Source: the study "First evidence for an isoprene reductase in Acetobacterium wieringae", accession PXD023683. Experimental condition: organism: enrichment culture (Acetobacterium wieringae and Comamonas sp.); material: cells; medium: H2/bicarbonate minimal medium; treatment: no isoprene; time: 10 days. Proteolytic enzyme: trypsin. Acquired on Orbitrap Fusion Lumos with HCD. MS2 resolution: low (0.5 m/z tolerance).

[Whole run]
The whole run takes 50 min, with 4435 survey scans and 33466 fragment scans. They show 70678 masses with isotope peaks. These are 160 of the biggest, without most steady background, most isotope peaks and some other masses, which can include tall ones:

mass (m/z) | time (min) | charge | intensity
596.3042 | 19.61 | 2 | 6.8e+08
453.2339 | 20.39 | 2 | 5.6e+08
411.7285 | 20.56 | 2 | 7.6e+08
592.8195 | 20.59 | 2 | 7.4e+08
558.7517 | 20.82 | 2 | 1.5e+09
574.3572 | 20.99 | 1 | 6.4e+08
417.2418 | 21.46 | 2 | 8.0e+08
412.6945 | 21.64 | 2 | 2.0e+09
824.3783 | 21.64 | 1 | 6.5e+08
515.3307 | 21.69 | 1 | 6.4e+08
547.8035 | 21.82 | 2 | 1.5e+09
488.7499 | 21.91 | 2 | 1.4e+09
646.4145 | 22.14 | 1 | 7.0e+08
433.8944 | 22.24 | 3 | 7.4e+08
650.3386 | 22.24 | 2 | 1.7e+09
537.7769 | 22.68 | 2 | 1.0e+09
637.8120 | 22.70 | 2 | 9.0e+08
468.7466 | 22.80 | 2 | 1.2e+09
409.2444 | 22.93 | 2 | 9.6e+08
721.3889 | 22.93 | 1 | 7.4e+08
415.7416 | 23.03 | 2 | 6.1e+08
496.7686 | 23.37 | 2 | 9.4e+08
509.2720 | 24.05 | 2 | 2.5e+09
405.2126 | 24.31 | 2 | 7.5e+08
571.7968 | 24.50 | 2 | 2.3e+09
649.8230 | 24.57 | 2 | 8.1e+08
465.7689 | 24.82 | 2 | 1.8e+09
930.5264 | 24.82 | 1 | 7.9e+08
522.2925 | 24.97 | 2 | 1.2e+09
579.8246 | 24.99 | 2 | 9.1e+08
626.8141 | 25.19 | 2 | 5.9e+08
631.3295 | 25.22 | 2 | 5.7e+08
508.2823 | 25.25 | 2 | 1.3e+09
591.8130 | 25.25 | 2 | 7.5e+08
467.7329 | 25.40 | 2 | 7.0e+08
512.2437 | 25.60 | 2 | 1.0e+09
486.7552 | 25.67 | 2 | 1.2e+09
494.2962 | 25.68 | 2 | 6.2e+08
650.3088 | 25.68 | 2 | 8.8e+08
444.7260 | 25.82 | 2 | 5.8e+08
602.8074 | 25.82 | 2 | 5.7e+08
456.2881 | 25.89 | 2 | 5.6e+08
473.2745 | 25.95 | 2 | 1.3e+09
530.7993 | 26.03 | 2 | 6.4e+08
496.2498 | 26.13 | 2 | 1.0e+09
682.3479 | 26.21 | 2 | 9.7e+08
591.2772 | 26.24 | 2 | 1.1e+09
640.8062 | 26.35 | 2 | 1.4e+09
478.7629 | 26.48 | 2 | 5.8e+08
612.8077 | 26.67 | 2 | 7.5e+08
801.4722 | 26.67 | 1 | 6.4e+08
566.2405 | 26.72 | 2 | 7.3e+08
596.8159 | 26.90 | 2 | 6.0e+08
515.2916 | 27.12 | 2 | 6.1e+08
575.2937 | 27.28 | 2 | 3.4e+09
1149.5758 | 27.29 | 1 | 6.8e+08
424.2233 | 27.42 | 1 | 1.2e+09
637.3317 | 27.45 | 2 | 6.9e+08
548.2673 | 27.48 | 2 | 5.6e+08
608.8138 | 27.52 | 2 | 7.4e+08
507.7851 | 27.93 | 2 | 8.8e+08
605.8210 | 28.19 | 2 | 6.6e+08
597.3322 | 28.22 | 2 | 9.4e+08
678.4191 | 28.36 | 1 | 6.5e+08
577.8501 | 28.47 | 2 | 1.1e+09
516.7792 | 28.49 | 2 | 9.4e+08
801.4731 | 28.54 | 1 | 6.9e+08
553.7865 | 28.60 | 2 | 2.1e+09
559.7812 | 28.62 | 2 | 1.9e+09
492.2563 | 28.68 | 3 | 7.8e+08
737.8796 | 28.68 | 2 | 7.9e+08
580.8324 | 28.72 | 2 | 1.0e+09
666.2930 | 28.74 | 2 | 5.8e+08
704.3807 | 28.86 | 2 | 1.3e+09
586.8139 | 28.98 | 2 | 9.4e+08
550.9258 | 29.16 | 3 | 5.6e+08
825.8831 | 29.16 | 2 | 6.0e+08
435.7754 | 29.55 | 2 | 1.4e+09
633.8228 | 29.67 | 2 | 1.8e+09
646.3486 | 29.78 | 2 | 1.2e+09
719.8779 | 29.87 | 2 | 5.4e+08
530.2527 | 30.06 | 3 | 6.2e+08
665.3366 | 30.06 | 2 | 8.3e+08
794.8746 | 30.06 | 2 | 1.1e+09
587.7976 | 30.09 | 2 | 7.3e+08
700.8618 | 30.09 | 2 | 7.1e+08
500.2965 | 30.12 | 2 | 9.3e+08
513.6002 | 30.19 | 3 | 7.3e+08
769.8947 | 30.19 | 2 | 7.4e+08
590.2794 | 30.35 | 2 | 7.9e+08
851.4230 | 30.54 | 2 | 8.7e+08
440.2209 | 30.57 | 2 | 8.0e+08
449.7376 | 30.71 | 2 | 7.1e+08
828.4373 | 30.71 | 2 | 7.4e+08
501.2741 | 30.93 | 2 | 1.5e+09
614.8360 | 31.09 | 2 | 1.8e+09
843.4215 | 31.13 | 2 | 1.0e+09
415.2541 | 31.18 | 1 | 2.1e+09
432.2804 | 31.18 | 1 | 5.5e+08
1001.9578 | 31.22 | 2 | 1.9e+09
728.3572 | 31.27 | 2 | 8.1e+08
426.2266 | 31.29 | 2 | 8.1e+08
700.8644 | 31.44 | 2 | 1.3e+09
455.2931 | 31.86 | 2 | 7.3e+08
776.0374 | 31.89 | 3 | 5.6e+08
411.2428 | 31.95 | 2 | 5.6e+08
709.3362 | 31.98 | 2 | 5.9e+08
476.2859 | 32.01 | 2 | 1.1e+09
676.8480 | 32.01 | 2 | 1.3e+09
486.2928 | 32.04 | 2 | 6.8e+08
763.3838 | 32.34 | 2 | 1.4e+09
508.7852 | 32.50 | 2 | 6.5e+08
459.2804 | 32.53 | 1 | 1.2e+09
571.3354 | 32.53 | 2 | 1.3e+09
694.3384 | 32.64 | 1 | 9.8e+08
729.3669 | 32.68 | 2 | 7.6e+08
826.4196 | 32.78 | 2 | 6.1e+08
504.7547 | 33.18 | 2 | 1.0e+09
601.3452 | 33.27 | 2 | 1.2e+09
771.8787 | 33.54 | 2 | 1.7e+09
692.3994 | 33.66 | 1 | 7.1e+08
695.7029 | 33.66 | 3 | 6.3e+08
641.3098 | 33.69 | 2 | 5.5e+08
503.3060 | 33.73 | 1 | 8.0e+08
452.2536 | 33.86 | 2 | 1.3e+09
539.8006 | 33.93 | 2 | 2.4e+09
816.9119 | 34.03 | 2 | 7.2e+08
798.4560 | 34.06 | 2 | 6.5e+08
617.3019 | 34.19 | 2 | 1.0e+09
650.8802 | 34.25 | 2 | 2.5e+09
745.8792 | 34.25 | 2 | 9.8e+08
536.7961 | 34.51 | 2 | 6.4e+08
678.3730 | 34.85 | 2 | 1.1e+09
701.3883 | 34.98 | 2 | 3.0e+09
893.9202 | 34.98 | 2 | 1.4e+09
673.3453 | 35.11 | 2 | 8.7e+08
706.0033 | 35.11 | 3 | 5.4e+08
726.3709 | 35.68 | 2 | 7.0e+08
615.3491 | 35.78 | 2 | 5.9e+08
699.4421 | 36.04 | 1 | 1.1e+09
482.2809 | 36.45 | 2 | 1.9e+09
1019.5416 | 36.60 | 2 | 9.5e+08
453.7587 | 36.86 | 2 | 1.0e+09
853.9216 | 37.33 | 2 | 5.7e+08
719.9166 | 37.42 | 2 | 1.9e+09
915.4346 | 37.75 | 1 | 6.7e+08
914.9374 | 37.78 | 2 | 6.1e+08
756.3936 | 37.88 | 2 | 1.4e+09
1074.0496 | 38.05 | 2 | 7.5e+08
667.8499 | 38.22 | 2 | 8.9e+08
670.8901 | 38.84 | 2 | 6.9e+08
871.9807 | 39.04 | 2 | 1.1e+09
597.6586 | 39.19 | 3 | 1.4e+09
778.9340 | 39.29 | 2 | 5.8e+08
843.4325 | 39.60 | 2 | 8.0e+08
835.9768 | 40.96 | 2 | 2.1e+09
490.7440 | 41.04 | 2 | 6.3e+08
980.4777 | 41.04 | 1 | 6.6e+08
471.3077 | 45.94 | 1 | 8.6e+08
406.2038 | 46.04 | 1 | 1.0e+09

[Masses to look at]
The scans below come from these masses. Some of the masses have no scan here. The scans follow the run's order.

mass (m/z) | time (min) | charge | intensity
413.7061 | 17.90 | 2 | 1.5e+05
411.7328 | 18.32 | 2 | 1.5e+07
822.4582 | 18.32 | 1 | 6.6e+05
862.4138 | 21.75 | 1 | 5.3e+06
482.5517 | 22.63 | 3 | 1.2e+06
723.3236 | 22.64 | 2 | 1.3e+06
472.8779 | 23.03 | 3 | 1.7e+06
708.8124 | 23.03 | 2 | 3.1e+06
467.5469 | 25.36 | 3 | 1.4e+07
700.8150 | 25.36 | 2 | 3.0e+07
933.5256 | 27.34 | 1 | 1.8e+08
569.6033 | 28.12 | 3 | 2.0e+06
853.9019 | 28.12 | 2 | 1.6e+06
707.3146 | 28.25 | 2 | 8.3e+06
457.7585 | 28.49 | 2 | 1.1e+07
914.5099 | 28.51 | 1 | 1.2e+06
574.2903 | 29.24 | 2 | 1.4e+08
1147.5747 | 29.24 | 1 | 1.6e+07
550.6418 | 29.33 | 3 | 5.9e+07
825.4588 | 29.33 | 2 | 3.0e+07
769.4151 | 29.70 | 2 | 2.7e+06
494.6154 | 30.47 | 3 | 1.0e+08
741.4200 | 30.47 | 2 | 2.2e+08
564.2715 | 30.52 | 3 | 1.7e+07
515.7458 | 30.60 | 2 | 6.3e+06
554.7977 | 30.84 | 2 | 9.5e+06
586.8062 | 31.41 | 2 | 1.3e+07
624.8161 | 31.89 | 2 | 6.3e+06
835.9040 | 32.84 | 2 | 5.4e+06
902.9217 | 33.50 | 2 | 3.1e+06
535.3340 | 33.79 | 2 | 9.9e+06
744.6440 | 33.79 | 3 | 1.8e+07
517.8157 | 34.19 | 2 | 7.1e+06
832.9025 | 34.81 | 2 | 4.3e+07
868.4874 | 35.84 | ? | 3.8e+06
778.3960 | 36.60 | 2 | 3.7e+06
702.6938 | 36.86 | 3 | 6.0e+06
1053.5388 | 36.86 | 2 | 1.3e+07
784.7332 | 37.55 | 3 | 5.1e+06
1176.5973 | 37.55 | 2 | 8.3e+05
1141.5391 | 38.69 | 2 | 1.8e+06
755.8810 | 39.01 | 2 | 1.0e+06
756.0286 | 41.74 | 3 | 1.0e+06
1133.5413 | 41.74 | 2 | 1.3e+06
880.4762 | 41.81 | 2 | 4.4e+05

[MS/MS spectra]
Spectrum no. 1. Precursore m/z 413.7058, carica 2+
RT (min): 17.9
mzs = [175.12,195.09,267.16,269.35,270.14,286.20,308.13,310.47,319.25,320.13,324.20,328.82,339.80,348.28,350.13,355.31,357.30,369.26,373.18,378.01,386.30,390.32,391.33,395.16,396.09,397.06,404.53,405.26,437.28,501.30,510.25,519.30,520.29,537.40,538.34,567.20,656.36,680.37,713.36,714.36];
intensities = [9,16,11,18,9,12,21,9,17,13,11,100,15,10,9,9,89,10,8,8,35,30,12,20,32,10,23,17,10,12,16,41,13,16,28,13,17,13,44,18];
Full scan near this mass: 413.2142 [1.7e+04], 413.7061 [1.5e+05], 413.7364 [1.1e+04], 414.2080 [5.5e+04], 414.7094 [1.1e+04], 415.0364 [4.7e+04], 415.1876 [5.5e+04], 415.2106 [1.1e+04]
Fragment matches: b3 = 308.13, y3 = 319.25, y6++ = 328.82, y7++ = 357.30, y4-NH3 = 373.18, y4 = 390.32, b4 = 437.28, y5-H2O = 501.30, y5 = 519.30, y5 M+1 = 520.29, y6 = 656.36, b7 = 680.37, y7 = 713.36, y7 M+1 = 714.36
Proposed peptides:
* LGHEAGDK - 0.99

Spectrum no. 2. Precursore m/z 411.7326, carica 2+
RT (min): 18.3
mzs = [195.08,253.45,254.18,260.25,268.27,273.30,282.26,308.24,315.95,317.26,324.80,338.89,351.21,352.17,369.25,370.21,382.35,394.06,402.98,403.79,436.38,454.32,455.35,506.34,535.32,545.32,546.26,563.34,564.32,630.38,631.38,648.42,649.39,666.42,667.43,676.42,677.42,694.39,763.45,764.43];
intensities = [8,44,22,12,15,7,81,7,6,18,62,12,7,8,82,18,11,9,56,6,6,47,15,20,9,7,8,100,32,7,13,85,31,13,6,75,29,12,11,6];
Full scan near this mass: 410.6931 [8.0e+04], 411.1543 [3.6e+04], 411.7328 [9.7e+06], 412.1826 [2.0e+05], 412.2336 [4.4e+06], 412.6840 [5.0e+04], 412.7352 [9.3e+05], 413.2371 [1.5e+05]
Fragment matches: b2 = 254.18, y2 = 260.25, b5++ = 282.26, y3 = 317.26, b6++ = 338.89, b3-H2O = 351.21, b3-NH3 = 352.17, b3 = 369.25, b3 M+1 = 370.21, precursor-H2O++ = 402.98, y4-H2O = 436.38, y4 = 454.32, y4 M+1 = 455.35, b4 = 506.34, a5 = 535.32, b5-H2O = 545.32, b5-NH3 = 546.26, b5 = 563.34, b5 M+1 = 564.32, y6 = 666.42, y6 M+1 = 667.43, b6 = 676.42, b6 M+1 = 677.42
Proposed peptides:
* RPDHGIK - 0.99

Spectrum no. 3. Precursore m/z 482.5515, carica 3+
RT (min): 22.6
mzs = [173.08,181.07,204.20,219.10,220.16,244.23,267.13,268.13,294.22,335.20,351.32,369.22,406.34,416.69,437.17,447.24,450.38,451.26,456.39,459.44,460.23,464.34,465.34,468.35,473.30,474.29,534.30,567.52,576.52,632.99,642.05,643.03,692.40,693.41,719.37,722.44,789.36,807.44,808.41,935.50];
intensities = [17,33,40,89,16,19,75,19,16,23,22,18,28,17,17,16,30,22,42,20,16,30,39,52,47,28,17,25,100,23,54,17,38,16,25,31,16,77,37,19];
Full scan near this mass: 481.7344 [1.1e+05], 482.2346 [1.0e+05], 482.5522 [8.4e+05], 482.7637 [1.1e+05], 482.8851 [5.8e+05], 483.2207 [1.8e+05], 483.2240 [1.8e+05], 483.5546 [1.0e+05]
Fragment matches: y2 = 204.20, a2 = 267.13, y3 = 335.20, y4 or b7++ = 406.34, y9-H2O++ = 459.44, y9++ = 468.35, y5 = 534.30, y11-H2O++ = 567.52, y11++ = 576.52, y12-H2O++ = 632.99, y12++ = 642.05, y7 = 692.40, y7 M+1 = 693.41, y8-H2O = 789.36, y8 = 807.44, y8 M+1 = 808.41, y9 = 935.50
Proposed peptides:
* YMSEKN(+0.98)GTQAMGK - 0.98

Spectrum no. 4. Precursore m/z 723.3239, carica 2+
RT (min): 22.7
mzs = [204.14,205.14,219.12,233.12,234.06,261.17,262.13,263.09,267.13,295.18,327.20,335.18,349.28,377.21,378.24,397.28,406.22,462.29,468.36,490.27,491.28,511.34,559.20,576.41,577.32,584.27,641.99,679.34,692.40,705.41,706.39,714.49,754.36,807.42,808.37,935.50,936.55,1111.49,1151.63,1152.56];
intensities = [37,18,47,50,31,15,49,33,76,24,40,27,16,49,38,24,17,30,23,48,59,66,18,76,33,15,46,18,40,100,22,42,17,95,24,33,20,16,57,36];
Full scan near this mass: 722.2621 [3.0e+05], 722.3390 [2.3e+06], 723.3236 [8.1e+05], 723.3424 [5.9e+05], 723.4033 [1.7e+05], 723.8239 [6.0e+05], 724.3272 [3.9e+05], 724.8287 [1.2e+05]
The same neutral mass as scan 3, at another charge and at about the same time. The peaks in common include that scan's y2, y3, y7, y8, y9, y9++, y11++ and y12++.
Fragment matches: y2 = 204.14, a2 = 267.13, b2 = 295.18, y3 = 335.18, y4 = 406.22, y9++ = 468.36, b4 = 511.34, y11++ = 576.41, y12++ = 641.99, y7 = 692.40, precursor-H2O++ = 714.49, b6 = 754.36, y8 = 807.42, y8 M+1 = 808.37, y9 = 935.50, y9 M+1 = 936.55, b10 = 1111.49, y11 = 1151.63, y11 M+1 = 1152.56
Proposed peptides:
* YMSEKN(+0.98)GTQAMGK - 0.99

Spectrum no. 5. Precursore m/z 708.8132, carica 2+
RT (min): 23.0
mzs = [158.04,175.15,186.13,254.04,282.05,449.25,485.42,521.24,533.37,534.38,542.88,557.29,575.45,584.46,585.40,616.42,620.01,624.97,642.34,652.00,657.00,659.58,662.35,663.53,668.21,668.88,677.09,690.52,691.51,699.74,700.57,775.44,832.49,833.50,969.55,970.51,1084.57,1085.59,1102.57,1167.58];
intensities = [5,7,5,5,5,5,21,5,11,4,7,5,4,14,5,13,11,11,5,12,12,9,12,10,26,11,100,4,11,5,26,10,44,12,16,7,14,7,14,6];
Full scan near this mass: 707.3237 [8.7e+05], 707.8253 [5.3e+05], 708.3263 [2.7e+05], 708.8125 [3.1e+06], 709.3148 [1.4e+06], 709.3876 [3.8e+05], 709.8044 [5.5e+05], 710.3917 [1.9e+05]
Fragment matches: y1 = 175.15, b2 = 186.13, y9++ = 485.42, y5 = 533.37, y5 M+1 = 534.38, y10++ = 542.88, a5 = 557.29, y11++ = 616.42, b6 = 642.34, y12++ = 652.00, y6 = 662.35, precursor-H2O++ = 699.74, y7 = 775.44, y8 = 832.49, y8 M+1 = 833.50, y9 = 969.55, y9 M+1 = 970.51, y10 = 1084.57
Proposed peptides:
* NAM(+15.99)DHGLESAAER - 0.98

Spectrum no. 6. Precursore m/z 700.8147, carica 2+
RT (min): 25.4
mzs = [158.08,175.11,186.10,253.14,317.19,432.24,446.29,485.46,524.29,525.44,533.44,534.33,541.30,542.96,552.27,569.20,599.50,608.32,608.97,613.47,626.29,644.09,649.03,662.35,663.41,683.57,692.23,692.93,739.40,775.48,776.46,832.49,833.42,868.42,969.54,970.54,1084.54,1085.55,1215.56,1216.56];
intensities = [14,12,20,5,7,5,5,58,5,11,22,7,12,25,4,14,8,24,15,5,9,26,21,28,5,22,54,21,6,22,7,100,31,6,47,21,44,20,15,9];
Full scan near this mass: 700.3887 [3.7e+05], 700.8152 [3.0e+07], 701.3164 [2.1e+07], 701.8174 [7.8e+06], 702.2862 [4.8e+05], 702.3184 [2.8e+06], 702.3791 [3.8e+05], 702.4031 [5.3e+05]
Against scan 5, this peptide measures about 16.00 Da lighter. Shared peaks include scan 5's y5, y6, y7, y8, y9, y9++, y10 and y10++. Moved by the same mass, divided by the ion's charge: that scan's b6 to 626.29, y12++ to 644.09.
Fragment matches: a2 or y1-NH3 = 158.08, y1 = 175.11, b2 = 186.10, b3 = 317.19, b4 = 432.24, y4 = 446.29, y9++ = 485.46, y5 = 533.44, y5 M+1 = 534.33, a5 = 541.30, y10++ = 542.96, b5-NH3 = 552.27, b5 = 569.20, y11-H2O++ = 599.50, y11++ or b6-H2O = 608.32, b6 = 626.29, y12++ = 644.09, y6 = 662.35, y6 M+1 = 663.41, precursor-H2O++ = 692.23, b7 = 739.40, y7 = 775.48, y7 M+1 = 776.46, y8 = 832.49, y8 M+1 = 833.42, b8 = 868.42, y9 = 969.54, y9 M+1 = 970.54, y10 = 1084.54, y10 M+1 = 1085.55, y11 = 1215.56, y11 M+1 = 1216.56
Proposed peptides:
* NAMDHGLESAAER - 0.99

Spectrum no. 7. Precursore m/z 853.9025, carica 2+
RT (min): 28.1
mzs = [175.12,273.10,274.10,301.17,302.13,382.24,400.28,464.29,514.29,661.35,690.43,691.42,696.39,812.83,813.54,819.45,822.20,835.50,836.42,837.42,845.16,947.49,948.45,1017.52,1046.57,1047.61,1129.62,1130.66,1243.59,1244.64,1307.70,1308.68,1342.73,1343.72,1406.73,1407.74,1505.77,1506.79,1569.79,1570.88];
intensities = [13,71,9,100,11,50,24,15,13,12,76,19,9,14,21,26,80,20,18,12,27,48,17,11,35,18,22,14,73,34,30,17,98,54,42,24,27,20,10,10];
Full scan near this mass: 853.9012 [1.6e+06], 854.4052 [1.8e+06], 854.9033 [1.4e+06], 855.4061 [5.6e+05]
Fragment matches: y1 = 175.12, a2 = 273.10, b2 = 301.17, b3-H2O = 382.24, b3 = 400.28, y4 = 464.29, b4 = 514.29, b5 = 661.35, y6 = 690.43, y6 M+1 = 691.42, y7 = 819.45, precursor-H2O++ = 845.16, y8 = 947.49, y8 M+1 = 948.45, b8 = 1017.52, y9 = 1046.57, y9 M+1 = 1047.61, b10 = 1243.59, b10 M+1 = 1244.64, y11 = 1307.70, y11 M+1 = 1308.68, y12 = 1406.73, y12 M+1 = 1407.74, y13 = 1569.79, y13 M+1 = 1570.88
Proposed peptides:
* HYVNM(+15.99)VQEPEFAAR - 0.99

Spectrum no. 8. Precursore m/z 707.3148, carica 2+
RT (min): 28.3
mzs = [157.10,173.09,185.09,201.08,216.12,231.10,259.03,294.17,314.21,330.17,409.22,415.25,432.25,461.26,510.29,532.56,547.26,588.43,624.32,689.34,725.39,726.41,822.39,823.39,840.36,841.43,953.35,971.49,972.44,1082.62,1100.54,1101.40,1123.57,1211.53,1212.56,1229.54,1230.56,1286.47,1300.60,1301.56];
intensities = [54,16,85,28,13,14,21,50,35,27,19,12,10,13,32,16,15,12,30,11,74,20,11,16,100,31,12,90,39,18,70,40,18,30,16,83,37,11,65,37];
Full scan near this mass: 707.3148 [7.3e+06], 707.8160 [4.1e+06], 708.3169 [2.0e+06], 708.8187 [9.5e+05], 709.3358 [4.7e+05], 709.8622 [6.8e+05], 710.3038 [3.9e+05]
Fragment matches: a2 = 157.10, b2 = 185.09, y2 = 294.17, b3 = 314.21, y3 = 409.22, a4 = 415.25, y4 = 510.29, y5 = 624.32, b6 = 689.34, y6 = 725.39, y6 M+1 = 726.41, y7-H2O = 822.39, y7-NH3 = 823.39, y7 = 840.36, y7 M+1 = 841.43, y8-H2O = 953.35, y8 = 971.49, y8 M+1 = 972.44, y9 = 1100.54, y9 M+1 = 1101.40, y10-H2O = 1211.53, y10-H2O M+1 = 1212.56, y10 = 1229.54, y10 M+1 = 1230.56, y11 = 1300.60, y11 M+1 = 1301.56
Proposed peptides:
* IAEEMDTNTDFK - 0.99

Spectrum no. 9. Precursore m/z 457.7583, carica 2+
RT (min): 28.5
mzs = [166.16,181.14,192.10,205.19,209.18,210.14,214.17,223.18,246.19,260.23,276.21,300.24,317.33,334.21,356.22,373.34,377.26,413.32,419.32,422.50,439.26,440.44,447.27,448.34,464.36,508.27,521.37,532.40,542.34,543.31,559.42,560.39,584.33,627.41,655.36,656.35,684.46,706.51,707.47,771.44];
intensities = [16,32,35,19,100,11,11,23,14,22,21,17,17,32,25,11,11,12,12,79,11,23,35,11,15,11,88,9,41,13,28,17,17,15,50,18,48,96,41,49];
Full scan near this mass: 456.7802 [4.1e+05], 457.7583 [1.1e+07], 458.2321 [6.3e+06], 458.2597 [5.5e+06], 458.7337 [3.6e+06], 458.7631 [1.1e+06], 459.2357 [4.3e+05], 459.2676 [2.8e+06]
Fragment matches: a2 = 181.14, b2 = 209.18, y2 = 260.23, b3 = 356.22, y3 = 373.34, b4 = 413.32, y7++ = 422.50, b5 = 542.34, b5 M+1 = 543.31, y5 = 559.42, a6 = 627.41, b6 = 655.36, b6 M+1 = 656.35, y6 = 706.51, y6 M+1 = 707.47
Proposed peptides:
* AHFGELIK - 0.99

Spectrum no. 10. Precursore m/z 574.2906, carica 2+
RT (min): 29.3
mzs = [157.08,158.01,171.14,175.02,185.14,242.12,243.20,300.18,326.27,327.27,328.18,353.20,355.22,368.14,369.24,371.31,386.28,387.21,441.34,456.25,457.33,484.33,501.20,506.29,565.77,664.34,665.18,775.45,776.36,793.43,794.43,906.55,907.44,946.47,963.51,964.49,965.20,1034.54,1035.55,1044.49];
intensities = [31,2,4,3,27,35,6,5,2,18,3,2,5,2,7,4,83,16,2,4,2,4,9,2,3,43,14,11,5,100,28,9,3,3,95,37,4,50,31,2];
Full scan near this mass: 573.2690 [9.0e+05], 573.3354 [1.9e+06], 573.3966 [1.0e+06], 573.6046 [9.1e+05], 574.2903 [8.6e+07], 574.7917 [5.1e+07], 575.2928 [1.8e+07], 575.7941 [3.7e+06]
Fragment matches: a2 or y1-H2O = 157.08, y1 = 175.02, b2 = 185.14, b3 = 242.12, a4 = 327.27, b4 = 355.22, y3-NH3 = 369.24, y3 = 386.28, y3 M+1 = 387.21, a5 = 456.25, b5 = 484.33, y4 = 501.20, y5 = 664.34, y5 M+1 = 665.18, y6-H2O = 775.45, y6 = 793.43, y6 M+1 = 794.43, y7 = 906.55, y7 M+1 = 907.44, y8-NH3 = 946.47, y8 = 963.51, y8 M+1 = 964.49, y9 = 1034.54, y9 M+1 = 1035.55
Proposed peptides:
* IAGIEYDPNR - 0.99

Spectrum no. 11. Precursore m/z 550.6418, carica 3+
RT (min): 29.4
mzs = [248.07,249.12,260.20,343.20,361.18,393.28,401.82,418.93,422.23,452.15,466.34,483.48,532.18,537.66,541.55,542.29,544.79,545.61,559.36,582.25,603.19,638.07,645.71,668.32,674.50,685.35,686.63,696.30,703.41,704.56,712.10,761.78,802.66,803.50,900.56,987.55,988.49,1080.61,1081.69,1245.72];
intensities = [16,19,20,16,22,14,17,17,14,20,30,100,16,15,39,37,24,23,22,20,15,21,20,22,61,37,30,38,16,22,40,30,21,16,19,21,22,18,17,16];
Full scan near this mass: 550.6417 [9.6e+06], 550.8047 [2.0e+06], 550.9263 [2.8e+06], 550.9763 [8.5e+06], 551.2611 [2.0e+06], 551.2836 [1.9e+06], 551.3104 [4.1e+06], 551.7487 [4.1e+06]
Fragment matches: y2 = 260.20, y3-H2O or b6++ = 343.20, y3 = 361.18, y7++ = 401.82, y8++ = 483.48, a5 or y5-NH3 = 542.29, precursor-H2O+++ = 544.79, y5 = 559.36, b11++ = 645.71, b6-NH3 = 668.32, y6 = 674.50, b6 = 685.35, b12++ = 696.30, y12++ = 712.10, y13++ = 761.78, y9 = 1080.61
Proposed peptides:
* KVENVDYKDVVTLK - 0.99

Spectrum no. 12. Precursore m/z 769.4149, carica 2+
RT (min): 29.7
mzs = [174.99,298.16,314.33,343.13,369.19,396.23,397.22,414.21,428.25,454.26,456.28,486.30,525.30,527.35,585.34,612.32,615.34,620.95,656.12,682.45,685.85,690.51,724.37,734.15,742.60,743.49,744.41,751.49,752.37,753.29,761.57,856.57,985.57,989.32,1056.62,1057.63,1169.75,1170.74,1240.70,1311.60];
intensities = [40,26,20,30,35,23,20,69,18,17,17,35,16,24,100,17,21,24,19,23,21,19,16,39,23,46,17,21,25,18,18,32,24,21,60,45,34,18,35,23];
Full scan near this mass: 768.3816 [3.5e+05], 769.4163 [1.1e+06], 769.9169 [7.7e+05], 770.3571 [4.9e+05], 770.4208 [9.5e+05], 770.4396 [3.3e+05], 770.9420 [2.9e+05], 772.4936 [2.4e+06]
Fragment matches: y1 = 174.99, b3 = 298.16, b4 = 369.19, a5 = 454.26, y4 = 486.30, a6 = 525.30, y10++ = 585.34, y5 = 615.34, y11++ = 620.95, b7 = 682.45, y13++ = 734.15, y6 = 743.49, y6 M+1 = 744.41, y7 = 856.57, y8 = 985.57, y9 = 1056.62, y9 M+1 = 1057.63, y10 = 1169.75, y10 M+1 = 1170.74, y11 = 1240.70
Proposed peptides:
* APEALAEIKEPVDR - 0.99

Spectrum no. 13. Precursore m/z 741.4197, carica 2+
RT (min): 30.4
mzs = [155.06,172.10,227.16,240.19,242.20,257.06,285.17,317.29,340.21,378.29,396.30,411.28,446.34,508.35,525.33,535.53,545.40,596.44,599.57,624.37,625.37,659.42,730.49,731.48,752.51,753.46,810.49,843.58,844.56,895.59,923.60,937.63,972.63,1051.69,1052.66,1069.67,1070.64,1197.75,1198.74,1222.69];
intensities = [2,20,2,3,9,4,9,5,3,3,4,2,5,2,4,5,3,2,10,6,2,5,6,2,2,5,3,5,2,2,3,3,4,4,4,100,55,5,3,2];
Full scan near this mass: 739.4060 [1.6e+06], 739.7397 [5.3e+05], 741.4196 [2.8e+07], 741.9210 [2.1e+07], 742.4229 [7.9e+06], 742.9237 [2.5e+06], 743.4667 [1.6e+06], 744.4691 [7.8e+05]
Fragment matches: b2-NH3 = 155.06, b2 = 172.10, y2-H2O = 242.20, b3 = 285.17, y3 = 317.29, b4-NH3 = 396.30, y4 = 446.34, y10++ = 535.53, y5 = 545.40, y11++ = 599.57, y6 = 659.42, y7 = 730.49, y7 M+1 = 731.48, b7 = 752.51, y8 = 843.58, y8 M+1 = 844.56, b9 = 937.63, y9 = 972.63, y10-H2O = 1051.69, y10-NH3 = 1052.66, y10 = 1069.67, y10 M+1 = 1070.64, y11 = 1197.75, y11 M+1 = 1198.74, b12 = 1222.69
Proposed peptides:
* GNLKPEIANVEGLK - 0.99

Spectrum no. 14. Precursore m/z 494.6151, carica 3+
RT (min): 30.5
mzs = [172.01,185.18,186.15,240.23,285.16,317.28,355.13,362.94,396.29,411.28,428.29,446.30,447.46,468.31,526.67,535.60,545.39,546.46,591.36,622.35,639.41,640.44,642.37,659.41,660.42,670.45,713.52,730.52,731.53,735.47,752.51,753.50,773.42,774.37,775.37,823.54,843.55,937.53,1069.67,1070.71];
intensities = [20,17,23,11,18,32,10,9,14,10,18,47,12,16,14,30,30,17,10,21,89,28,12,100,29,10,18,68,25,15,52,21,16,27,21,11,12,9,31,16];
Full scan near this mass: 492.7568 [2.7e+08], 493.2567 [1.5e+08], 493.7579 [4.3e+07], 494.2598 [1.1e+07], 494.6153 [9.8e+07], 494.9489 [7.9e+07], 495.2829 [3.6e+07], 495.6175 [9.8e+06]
The same neutral mass as scan 13, in a different charge state and at about the same time. The peaks in common include scan 13's y3, y4, y5, y6, y7, y8, y10 and y10++.
Fragment matches: b2 = 172.01, b3 = 285.16, y3 = 317.28, b4-NH3 = 396.29, y4-H2O = 428.29, y4 = 446.30, y4 M+1 = 447.46, y10++ = 535.60, y5 = 545.39, b6-NH3 = 622.35, b6 = 639.41, b6 M+1 = 640.44, y6-NH3 = 642.37, y6 = 659.41, y6 M+1 = 660.42, y7 = 730.52, y7 M+1 = 731.53, b7-NH3 = 735.47, b7 = 752.51, b7 M+1 = 753.50, b8 = 823.54, y8 = 843.55, b9 = 937.53, y10 = 1069.67, y10 M+1 = 1070.71
Proposed peptides:
* GNLKPEIANVEGLK - 0.99

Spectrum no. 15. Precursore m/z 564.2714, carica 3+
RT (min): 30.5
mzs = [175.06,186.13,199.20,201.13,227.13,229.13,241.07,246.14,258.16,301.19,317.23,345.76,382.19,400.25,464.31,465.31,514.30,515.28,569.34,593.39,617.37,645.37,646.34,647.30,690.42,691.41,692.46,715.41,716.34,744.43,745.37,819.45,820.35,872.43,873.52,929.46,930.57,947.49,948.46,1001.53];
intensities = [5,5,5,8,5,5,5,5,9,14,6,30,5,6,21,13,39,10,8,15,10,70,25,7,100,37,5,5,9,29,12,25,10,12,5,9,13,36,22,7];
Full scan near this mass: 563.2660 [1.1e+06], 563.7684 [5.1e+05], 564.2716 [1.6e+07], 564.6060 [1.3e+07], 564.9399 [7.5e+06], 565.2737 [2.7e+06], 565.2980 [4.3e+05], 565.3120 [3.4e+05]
Compared with scan 7, this peptide measures about 16.00 Da lighter. The peaks in common include scan 7's b2, b3, b4, y1, y4, y6, y7 and y8. Moved by the same mass: scan 7's b5 to 645.37, b8 to 1001.53.
Fragment matches: y1 = 175.06, y2-NH3 = 229.13, y2 = 246.14, b2 = 301.19, y3 = 317.23, y6++ = 345.76, b3-H2O = 382.19, b3 = 400.25, y4 = 464.31, b4 = 514.30, b4 M+1 = 515.28, y5 = 593.39, a5 = 617.37, b5 = 645.37, y6 = 690.42, y6 M+1 = 691.41, a6 = 716.34, b6 = 744.43, b6 M+1 = 745.37, y7 = 819.45, y7 M+1 = 820.35, b7 = 872.43, b7 M+1 = 873.52, y8-H2O = 929.46, y8 = 947.49, y8 M+1 = 948.46, b8 = 1001.53
Proposed peptides:
* HYVNMVQEPEFAAR - 0.99

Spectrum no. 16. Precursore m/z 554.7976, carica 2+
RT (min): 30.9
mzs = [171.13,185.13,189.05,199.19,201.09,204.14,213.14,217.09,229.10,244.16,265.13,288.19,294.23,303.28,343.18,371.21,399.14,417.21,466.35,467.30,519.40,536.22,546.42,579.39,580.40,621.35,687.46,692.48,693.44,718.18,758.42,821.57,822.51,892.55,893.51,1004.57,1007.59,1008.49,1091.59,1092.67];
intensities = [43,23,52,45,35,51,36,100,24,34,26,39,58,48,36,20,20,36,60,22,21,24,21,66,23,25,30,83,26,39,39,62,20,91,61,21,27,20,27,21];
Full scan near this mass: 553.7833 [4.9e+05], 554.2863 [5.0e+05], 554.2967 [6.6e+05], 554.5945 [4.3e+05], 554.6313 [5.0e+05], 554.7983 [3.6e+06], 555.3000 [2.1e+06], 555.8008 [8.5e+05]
Fragment matches: a2 = 189.05, b2-H2O = 199.19, y2 = 204.14, b2 = 217.09, b3 = 288.19, y3 = 303.28, b4-H2O = 399.14, b4 = 417.21, y4 = 466.35, y4 M+1 = 467.30, y5 = 579.39, y5 M+1 = 580.40, y6 = 692.48, y6 M+1 = 693.44, y7 = 821.57, y7 M+1 = 822.51, y8 = 892.55, y8 M+1 = 893.51, y9 = 1007.59, y9 M+1 = 1008.49
Proposed peptides:
* TDAEIIYVGK - 0.99

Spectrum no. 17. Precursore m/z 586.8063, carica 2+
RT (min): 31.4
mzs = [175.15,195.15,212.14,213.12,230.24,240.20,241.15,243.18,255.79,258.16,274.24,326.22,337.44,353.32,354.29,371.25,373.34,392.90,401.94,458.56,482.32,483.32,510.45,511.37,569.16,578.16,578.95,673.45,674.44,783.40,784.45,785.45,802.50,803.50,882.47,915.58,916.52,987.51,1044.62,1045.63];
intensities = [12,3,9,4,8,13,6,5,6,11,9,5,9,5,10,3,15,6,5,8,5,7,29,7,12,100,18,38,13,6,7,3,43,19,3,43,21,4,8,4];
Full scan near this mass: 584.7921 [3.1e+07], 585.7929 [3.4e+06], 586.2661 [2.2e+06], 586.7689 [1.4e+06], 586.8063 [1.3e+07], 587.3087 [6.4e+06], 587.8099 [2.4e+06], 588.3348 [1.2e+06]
Fragment matches: y1 = 175.15, a2 = 230.24, b2-H2O = 240.20, y4++ = 255.79, b2 = 258.16, y2 = 274.24, y5++ = 337.44, b3-H2O = 353.32, b3-NH3 = 354.29, b3 = 371.25, y3 = 373.34, y6-H2O++ = 392.90, y6++ = 401.94, y7++ = 458.56, b4-H2O = 482.32, b4-NH3 = 483.32, y4 = 510.45, y4 M+1 = 511.37, precursor-H2O++ = 578.16, y5 = 673.45, y5 M+1 = 674.44, b6-NH3 = 783.40, y6-H2O = 784.45, y6 = 802.50, y6 M+1 = 803.50, b7-NH3 = 882.47, y7 = 915.58, y7 M+1 = 916.52, y8 = 1044.62, y8 M+1 = 1045.63
Proposed peptides:
* QEIEYHVVR - 0.99

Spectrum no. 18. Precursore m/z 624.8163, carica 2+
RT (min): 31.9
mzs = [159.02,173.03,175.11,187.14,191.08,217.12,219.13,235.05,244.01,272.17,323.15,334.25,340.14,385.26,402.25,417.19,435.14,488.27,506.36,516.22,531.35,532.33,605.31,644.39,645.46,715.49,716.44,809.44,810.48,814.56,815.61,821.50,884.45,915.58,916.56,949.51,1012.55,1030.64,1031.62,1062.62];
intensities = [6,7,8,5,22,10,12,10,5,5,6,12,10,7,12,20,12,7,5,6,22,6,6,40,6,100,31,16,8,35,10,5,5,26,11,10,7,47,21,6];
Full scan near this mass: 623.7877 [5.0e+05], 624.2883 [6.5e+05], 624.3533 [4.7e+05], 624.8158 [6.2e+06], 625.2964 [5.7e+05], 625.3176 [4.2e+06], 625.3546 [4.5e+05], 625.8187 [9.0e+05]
Fragment matches: y1 = 175.11, a2 = 191.08, b2 = 219.13, y2-NH3 = 272.17, b3 = 334.25, y3-NH3 = 385.26, y3 = 402.25, b4-H2O = 417.19, b4 = 435.14, a5 = 506.36, b5-H2O = 516.22, y4 = 531.35, y4 M+1 = 532.33, b6 = 605.31, y5 = 644.39, y5 M+1 = 645.46, y6 = 715.49, y6 M+1 = 716.44, y7 = 814.56, y7 M+1 = 815.61, y8 = 915.58, y8 M+1 = 916.56, y9-H2O = 1012.55, y9 = 1030.64, y9 M+1 = 1031.62
Proposed peptides:
* SMDTVAIEINR - 0.99

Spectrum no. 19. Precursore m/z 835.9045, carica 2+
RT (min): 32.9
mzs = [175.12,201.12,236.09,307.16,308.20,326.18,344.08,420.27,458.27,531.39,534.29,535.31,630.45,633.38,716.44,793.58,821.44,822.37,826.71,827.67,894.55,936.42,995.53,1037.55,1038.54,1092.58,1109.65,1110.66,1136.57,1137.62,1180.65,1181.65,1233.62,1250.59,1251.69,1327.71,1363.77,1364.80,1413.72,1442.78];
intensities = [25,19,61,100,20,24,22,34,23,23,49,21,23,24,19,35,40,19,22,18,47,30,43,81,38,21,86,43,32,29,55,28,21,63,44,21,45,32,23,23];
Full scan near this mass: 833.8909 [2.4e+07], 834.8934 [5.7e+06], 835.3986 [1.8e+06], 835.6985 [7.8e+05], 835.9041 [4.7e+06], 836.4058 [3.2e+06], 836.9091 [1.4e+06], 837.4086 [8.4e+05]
Fragment matches: y1 = 175.12, a2 = 201.12, b3-H2O = 326.18, b3 = 344.08, y4 = 531.39, a5 = 534.29, y5 = 630.45, y6 = 793.58, y7 = 894.55, y8 = 995.53, y9-NH3 = 1092.58, y9 = 1109.65, y9 M+1 = 1110.66, y10 = 1180.65, y10 M+1 = 1181.65, y11 = 1327.71, y12 = 1442.78
Proposed peptides:
* EVDFANTTYVEQVR - 0.99

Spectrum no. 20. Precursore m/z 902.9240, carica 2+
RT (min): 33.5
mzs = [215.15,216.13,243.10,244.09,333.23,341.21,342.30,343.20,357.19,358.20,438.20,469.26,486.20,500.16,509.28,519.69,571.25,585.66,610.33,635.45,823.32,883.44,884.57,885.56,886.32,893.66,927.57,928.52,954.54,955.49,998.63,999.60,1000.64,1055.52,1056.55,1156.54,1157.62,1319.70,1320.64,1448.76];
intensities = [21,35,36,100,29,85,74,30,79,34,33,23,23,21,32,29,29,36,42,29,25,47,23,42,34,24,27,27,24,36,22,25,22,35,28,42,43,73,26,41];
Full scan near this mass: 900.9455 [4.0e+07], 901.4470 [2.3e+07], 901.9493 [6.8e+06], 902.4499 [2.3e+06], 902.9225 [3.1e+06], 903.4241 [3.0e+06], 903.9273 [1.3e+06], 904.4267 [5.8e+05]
Fragment matches: a2 = 216.13, b2 = 244.09, b3 = 357.19, y3 = 438.20, b4-NH3 = 469.26, b4 = 486.20, y4 = 509.28, y5 = 610.33, a7 = 823.32, y7 = 883.44, y7 M+1 = 884.57, y8 = 954.54, y9 = 1055.52, y9 M+1 = 1056.55, y10 = 1156.54, y11 = 1319.70, y11 M+1 = 1320.64, y12 = 1448.76
Proposed peptides:
* NELEYTTASWTAYQK - 0.99

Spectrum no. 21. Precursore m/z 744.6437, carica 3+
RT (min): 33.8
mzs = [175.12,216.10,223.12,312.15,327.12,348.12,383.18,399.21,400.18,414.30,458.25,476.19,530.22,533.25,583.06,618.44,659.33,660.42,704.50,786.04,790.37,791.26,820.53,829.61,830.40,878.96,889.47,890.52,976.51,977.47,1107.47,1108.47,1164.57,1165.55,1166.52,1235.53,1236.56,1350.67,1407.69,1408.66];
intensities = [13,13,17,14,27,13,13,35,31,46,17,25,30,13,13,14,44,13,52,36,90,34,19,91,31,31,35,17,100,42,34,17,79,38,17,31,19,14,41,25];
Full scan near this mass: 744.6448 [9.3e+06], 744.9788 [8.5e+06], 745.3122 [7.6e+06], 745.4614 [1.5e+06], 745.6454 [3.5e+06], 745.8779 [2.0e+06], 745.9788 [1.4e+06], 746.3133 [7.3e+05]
Fragment matches: y1 = 175.12, b3 = 216.10, y2 = 312.15, b4-H2O = 327.12, y10-H2O+++ or y10-NH3+++ = 383.18, y3 = 399.21, b5-H2O = 458.25, b5 = 476.19, y4 = 530.22, y10++ = 583.06, y11++ = 618.44, y5 = 659.33, y5 M+1 = 660.42, y13++ = 704.50, y14++ = 786.04, y6 = 790.37, y6 M+1 = 791.26, y15-H2O++ = 820.53, y15++ = 829.61, y16++ = 878.96, y7 = 889.47, y7 M+1 = 890.52, y8 = 976.51, y8 M+1 = 977.47, y9 = 1107.47, y9 M+1 = 1108.47, y10 = 1164.57, y10 M+1 = 1165.55, y11 = 1235.53, y11 M+1 = 1236.56, y12 = 1350.67, y13 = 1407.69, y13 M+1 = 1408.66
Proposed peptides:
* AGSEMVSYGDAGMSVMEMSHR - 0.99

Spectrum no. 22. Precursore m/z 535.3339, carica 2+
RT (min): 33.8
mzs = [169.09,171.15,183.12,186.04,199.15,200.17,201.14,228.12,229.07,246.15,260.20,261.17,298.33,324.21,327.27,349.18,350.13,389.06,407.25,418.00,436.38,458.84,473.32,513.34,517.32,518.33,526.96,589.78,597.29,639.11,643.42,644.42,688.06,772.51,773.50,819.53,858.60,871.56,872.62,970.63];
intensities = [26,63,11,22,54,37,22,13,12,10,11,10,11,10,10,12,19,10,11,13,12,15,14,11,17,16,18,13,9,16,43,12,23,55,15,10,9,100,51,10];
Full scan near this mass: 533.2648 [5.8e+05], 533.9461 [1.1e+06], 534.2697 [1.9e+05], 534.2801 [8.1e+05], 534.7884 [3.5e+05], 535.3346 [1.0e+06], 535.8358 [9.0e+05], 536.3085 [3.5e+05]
Fragment matches: a2 = 171.15, b2 = 199.15, y2 = 246.15, b3 = 298.33, y8++ = 436.38, y4 = 473.32, b6 = 597.29, y6 = 643.42, y6 M+1 = 644.42, y7 = 772.51, y7 M+1 = 773.50, y8 = 871.56, y8 M+1 = 872.62, y9 = 970.63
Proposed peptides:
* VVVEGINLVK - 0.99

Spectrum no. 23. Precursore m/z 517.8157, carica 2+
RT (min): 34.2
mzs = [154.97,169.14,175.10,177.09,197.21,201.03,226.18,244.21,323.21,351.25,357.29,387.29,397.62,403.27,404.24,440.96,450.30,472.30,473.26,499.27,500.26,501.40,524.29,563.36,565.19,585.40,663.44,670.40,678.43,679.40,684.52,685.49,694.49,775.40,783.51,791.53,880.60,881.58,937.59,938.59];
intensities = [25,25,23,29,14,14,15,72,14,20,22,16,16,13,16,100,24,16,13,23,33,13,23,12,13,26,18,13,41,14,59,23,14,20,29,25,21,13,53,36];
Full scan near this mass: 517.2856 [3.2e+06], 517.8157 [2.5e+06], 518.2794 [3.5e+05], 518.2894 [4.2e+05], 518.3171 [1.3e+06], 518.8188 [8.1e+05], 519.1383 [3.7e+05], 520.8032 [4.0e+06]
Fragment matches: b2 = 154.97, y2-H2O = 226.18, y2 = 244.21, a4 = 323.21, b4 = 351.25, y3 = 357.29, y8++ = 440.96, b5 = 450.30, y4 = 472.30, b6 = 563.36, y5 = 585.40, b7 = 678.43, b7 M+1 = 679.40, y6 = 684.52, y6 M+1 = 685.49, y7 = 783.51, b8 = 791.53, y8 = 880.60, y8 M+1 = 881.58, y9 = 937.59, y9 M+1 = 938.59
Proposed peptides:
* PGPVVIDIPK - 0.99

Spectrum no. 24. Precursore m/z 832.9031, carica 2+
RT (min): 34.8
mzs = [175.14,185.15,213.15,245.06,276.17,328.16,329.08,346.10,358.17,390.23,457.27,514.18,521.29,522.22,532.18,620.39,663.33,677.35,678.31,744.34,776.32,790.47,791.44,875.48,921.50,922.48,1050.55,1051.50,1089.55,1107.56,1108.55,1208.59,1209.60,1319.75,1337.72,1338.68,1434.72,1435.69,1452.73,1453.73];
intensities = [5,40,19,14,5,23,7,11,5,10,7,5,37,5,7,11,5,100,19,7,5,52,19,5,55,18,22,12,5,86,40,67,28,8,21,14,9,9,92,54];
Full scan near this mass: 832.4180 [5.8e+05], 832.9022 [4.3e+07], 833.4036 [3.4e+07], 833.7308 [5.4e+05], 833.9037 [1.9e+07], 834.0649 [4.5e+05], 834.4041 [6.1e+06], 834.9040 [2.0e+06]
Fragment matches: y1 = 175.14, a2 = 185.15, b2 = 213.15, y2 = 276.17, b3 = 328.16, y3 = 390.23, b4 = 457.27, y4 = 521.29, y4 M+1 = 522.22, y5 = 620.39, y6 = 677.35, y6 M+1 = 678.31, b7 = 744.34, y7 = 790.47, y7 M+1 = 791.44, b8 = 875.48, y8 = 921.50, y8 M+1 = 922.48, y9 = 1050.55, y9 M+1 = 1051.50, y10-H2O = 1089.55, y10 = 1107.56, y10 M+1 = 1108.55, y11 = 1208.59, y11 M+1 = 1209.60, y12-H2O = 1319.75, y12 = 1337.72, y12 M+1 = 1338.68, y13-H2O = 1434.72, y13 = 1452.73, y13 M+1 = 1453.73
Proposed peptides:
* VIDETGEMLGVMNTR - 0.99

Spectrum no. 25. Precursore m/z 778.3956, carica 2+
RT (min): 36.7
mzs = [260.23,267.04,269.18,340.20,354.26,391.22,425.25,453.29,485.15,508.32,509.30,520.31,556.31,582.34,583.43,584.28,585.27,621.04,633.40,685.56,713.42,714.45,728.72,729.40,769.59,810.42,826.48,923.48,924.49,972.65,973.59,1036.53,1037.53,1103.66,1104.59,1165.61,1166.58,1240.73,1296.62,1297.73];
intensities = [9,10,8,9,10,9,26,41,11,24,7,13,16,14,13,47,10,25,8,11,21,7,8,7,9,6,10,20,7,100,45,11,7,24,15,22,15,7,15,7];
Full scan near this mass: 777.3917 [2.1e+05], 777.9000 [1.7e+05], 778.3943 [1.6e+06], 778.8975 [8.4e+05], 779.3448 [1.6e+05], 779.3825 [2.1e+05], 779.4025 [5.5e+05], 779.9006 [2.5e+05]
Fragment matches: y2 = 260.23, y3 = 391.22, a4 = 425.25, b4 = 453.29, y4 = 520.31, a5 = 556.31, b5 = 584.28, b5 M+1 = 585.27, y10++ = 621.04, y5 = 633.40, y11++ = 685.56, precursor-H2O++ = 769.59, b7 = 810.42, b8 = 923.48, b8 M+1 = 924.49, y8 = 972.65, y8 M+1 = 973.59, b9 = 1036.53, b9 M+1 = 1037.53, y9 = 1103.66, y9 M+1 = 1104.59, b10 = 1165.61, b10 M+1 = 1166.58, y10 = 1240.73, b11 = 1296.62, b11 M+1 = 1297.73
Proposed peptides:
* VSEHMPEIIEMIK - 0.99

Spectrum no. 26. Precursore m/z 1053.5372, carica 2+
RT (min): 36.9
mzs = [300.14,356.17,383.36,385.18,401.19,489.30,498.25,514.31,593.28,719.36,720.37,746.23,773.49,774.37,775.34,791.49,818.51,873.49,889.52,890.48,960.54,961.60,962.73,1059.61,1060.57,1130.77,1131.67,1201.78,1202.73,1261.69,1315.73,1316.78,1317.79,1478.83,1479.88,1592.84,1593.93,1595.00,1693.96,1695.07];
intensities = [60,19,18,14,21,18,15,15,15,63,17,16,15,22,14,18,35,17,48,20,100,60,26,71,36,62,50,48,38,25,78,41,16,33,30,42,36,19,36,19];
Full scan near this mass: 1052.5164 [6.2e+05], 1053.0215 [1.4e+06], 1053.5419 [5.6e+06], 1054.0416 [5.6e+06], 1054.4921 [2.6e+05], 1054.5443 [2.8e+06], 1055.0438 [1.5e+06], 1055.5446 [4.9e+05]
Fragment matches: b3 = 300.14, a4 = 385.18, y4 = 489.30, b5 = 514.31, y6 = 719.36, y6 M+1 = 720.37, b7-H2O = 773.49, b7-NH3 = 774.37, b7-NH3 M+1 = 775.34, b7 = 791.49, y7 = 818.51, y8 = 889.52, y8 M+1 = 890.48, y9 = 960.54, y9 M+1 = 961.60, y10 = 1059.61, y10 M+1 = 1060.57, y11 = 1130.77, y11 M+1 = 1131.67, y12 = 1201.78, y12 M+1 = 1202.73, y13 = 1315.73, y13 M+1 = 1316.78, y14 = 1478.83, y14 M+1 = 1479.88, y15 = 1592.84, y15 M+1 = 1593.93, y16 = 1693.96, y16 M+1 = 1695.07
Proposed peptides:
* LADLTNYNAAVAAVTEDQVK - 0.99

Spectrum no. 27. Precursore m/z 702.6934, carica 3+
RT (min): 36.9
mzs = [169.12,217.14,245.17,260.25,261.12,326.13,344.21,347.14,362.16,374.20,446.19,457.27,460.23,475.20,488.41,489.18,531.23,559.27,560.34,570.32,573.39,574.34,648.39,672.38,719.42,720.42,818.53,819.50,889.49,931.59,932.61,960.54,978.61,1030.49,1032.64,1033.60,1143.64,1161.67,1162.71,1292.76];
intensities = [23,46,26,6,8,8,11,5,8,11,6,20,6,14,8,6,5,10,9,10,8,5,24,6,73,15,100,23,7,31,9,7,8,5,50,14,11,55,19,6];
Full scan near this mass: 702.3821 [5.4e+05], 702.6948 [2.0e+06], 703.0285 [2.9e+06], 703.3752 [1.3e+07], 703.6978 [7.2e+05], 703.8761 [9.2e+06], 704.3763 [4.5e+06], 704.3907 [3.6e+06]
Same neutral mass as scan 26, at another charge and at about the same time. The peaks in common include that scan's y6, y7, y8 and y9.
Fragment matches: y4++ = 245.17, y3 = 374.20, y6 = 719.42, y6 M+1 = 720.42, y7 = 818.53, y7 M+1 = 819.50, y8 = 889.49, y9 = 960.54, b10-NH3 = 1030.49
Proposed peptides:
* LADLTNYNAAVAAVTEDQVK - 0.90

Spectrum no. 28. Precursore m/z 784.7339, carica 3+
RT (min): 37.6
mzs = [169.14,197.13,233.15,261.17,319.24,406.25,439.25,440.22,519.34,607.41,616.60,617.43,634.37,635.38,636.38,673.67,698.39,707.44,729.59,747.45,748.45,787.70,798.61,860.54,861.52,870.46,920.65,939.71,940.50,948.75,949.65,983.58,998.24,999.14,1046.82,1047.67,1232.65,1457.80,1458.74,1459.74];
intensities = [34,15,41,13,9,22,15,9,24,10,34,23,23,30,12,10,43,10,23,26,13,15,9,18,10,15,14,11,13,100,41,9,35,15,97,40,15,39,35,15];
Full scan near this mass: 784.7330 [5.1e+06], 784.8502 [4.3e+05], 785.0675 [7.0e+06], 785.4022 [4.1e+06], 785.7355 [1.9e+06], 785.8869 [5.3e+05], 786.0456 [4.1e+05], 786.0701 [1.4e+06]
Fragment matches: a2 = 233.15, b2 = 261.17, y3 = 319.24, y4 = 406.25, b4-H2O or b8-H2O++ = 439.25, y5 = 519.34, y11-H2O++ = 607.41, y11++ = 616.60, y6 = 634.37, y19+++ = 698.39, y13++ = 729.59, y7 = 747.45, y7 M+1 = 748.45, y8 = 860.54, y8 M+1 = 861.52, y17-H2O++ = 939.71, y17++ = 948.75, y18++ = 998.24, y19++ = 1046.82, y13 = 1457.80, y13 M+1 = 1458.74
Proposed peptides:
* FLPVGPFHPENEQIIDISGDK - 0.99

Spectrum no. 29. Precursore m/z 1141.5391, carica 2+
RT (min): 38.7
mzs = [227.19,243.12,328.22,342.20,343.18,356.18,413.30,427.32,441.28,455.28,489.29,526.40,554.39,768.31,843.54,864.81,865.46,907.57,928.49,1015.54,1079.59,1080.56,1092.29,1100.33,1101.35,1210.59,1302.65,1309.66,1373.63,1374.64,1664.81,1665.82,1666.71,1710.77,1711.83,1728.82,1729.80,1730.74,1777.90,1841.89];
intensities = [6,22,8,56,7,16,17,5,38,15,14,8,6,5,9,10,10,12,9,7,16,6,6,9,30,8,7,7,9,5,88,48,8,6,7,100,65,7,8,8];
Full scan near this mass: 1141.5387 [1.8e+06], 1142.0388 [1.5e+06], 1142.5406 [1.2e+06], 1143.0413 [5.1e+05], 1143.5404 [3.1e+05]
Fragment matches: b2 = 243.12, b3 = 342.20, a4 = 413.30, b4 = 441.28, y4 = 489.29, a5 = 526.40, b5 = 554.39, y15++ = 864.81, y8 = 907.57, y10 = 1079.59, y10 M+1 = 1080.56, y11 = 1210.59, y12 = 1373.63, y12 M+1 = 1374.64, y15-H2O = 1710.77, y15-NH3 = 1711.83, y15 = 1728.82, y15 M+1 = 1729.80, y16 = 1841.89
Proposed peptides:
* LEVVIPEEYMGDVM(+15.99)GDINSR - 0.90

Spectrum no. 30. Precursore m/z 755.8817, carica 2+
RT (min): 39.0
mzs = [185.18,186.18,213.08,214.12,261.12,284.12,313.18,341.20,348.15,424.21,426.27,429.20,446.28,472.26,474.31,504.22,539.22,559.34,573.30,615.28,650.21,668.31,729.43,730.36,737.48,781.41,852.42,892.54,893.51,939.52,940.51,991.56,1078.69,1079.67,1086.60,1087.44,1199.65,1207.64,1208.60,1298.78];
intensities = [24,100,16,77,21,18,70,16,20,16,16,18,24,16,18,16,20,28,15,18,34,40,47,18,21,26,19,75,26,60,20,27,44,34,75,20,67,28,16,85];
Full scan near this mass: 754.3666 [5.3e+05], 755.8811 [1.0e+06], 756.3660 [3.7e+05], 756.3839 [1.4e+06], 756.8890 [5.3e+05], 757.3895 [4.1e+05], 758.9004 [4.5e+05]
Fragment matches: y4-NH3 = 429.20, y4 = 446.28, y5 = 559.34, y7 = 729.43, y7 M+1 = 730.36, y8 = 892.54, y8 M+1 = 893.51, y9 = 991.56, y10 = 1078.69, y10 M+1 = 1079.67, y11 = 1207.64, y11 M+1 = 1208.60
Proposed peptides:
* TAMESVYGLLGVDR - 0.99

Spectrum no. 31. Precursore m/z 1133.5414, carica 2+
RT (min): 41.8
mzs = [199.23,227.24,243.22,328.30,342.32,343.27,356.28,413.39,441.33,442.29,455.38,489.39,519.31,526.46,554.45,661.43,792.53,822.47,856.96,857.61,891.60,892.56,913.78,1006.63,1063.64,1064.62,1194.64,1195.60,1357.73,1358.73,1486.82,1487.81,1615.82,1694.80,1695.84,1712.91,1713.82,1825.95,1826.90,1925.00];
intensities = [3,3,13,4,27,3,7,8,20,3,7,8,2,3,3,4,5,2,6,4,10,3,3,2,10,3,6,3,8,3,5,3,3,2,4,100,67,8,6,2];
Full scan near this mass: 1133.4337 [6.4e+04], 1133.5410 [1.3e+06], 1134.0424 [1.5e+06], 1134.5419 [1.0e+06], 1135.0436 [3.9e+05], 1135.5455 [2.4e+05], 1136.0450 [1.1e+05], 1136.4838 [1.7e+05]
Against scan 29, the neutral mass is about 16.00 Da lighter. Recurring here: that scan's b2, b3, b4, b5 and y4. Moved by the same mass, divided by the ion's charge: scan 29's y10 to 1063.64, y11 to 1194.64, y15 to 1712.91, y15++ to 856.96, y16 to 1825.95.
Fragment matches: b2 = 243.22, b3 = 342.32, a4 = 413.39, b4 = 441.33, b4 M+1 = 442.29, y4 = 489.39, a5 = 526.46, b5 = 554.45, y6 = 661.43, y7 = 792.53, y15++ = 856.96, y8 or b8-H2O = 891.60, y16++ = 913.78, y9 = 1006.63, y10 = 1063.64, y10 M+1 = 1064.62, y11 = 1194.64, y11 M+1 = 1195.60, y13 = 1486.82, y13 M+1 = 1487.81, y14 = 1615.82, y15-H2O = 1694.80, y15-NH3 = 1695.84, y15 = 1712.91, y15 M+1 = 1713.82, y16 = 1825.95, y16 M+1 = 1826.90, y17 = 1925.00
Proposed peptides:
* LEVVIPEEYMGDVMGDINSR - 0.99

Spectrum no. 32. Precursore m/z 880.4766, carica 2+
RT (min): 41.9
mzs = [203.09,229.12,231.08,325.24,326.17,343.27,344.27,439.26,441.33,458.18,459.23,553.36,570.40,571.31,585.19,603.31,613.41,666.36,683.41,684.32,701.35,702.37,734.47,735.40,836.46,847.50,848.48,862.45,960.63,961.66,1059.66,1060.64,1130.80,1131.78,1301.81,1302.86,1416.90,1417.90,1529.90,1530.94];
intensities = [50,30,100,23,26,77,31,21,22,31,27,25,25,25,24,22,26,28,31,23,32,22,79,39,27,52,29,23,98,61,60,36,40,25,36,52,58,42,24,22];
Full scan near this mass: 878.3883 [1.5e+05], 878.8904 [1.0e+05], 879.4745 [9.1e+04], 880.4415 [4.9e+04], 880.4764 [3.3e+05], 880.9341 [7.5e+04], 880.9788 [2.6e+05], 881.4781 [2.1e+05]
Fragment matches: a2 = 203.09, b2 = 231.08, y3-H2O = 325.24, b3-H2O or y3-NH3 = 326.17, y3 = 343.27, y4-NH3 or b4-H2O = 441.33, y4 = 458.18, b4 = 459.23, y5-H2O = 553.36, b6-NH3 = 613.41, b7-H2O = 683.41, b7 = 701.35, y6 = 734.47, y6 M+1 = 735.40, y7 = 847.50, y7 M+1 = 848.48, y8 = 960.63, y8 M+1 = 961.66, y9 = 1059.66, y9 M+1 = 1060.64, y10 = 1130.80, y10 M+1 = 1131.78, y12 = 1301.81, b12 = 1302.86, y13 = 1416.90, y13 M+1 = 1417.90, y14 = 1529.90, y14 M+1 = 1530.94
Proposed peptides:
* TELDGNAVLIYLDPVK - 0.99

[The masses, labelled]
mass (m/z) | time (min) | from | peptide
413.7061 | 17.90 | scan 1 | LGHEAGDK
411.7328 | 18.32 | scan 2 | RPDHGIK
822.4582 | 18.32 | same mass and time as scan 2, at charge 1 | RPDHGIK
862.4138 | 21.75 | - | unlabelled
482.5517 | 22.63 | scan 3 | YMSEKN(+0.98)GTQAMGK
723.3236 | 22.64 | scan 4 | YMSEKN(+0.98)GTQAMGK
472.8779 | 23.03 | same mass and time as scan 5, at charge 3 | NAM(+15.99)DHGLESAAER
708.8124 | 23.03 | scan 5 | NAM(+15.99)DHGLESAAER
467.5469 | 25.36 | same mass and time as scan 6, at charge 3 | NAMDHGLESAAER
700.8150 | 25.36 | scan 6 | NAMDHGLESAAER
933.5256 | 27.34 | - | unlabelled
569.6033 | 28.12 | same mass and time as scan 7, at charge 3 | HYVNM(+15.99)VQEPEFAAR
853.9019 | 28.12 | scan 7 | HYVNM(+15.99)VQEPEFAAR
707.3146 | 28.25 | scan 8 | IAEEMDTNTDFK
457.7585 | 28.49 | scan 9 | AHFGELIK
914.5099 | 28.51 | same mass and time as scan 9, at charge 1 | AHFGELIK
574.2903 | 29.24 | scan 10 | IAGIEYDPNR
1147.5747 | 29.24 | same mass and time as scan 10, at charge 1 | IAGIEYDPNR
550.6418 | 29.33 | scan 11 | KVENVDYKDVVTLK
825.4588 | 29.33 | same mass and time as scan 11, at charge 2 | KVENVDYKDVVTLK
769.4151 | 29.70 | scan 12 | APEALAEIKEPVDR
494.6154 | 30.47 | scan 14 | GNLKPEIANVEGLK
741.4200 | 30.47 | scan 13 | GNLKPEIANVEGLK
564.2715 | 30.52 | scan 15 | HYVNMVQEPEFAAR
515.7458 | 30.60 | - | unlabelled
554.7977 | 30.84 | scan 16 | TDAEIIYVGK
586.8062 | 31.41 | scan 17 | QEIEYHVVR
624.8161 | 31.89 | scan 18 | SMDTVAIEINR
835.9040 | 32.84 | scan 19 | EVDFANTTYVEQVR
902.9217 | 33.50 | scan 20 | NELEYTTASWTAYQK
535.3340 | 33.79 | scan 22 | VVVEGINLVK
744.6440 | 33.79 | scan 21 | AGSEMVSYGDAGMSVMEMSHR
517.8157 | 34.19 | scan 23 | PGPVVIDIPK
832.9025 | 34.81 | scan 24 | VIDETGEMLGVMNTR
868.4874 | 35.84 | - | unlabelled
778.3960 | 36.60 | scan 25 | VSEHMPEIIEMIK
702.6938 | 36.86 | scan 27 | LADLTNYNAAVAAVTEDQVK
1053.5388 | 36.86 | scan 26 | LADLTNYNAAVAAVTEDQVK
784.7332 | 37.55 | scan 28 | FLPVGPFHPENEQIIDISGDK
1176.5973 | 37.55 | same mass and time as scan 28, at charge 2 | FLPVGPFHPENEQIIDISGDK
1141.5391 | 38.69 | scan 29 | LEVVIPEEYMGDVM(+15.99)GDINSR
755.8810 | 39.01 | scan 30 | TAMESVYGLLGVDR
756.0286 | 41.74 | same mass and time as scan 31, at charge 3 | LEVVIPEEYMGDVMGDINSR
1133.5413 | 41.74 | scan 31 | LEVVIPEEYMGDVMGDINSR
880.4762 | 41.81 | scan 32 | TELDGNAVLIYLDPVK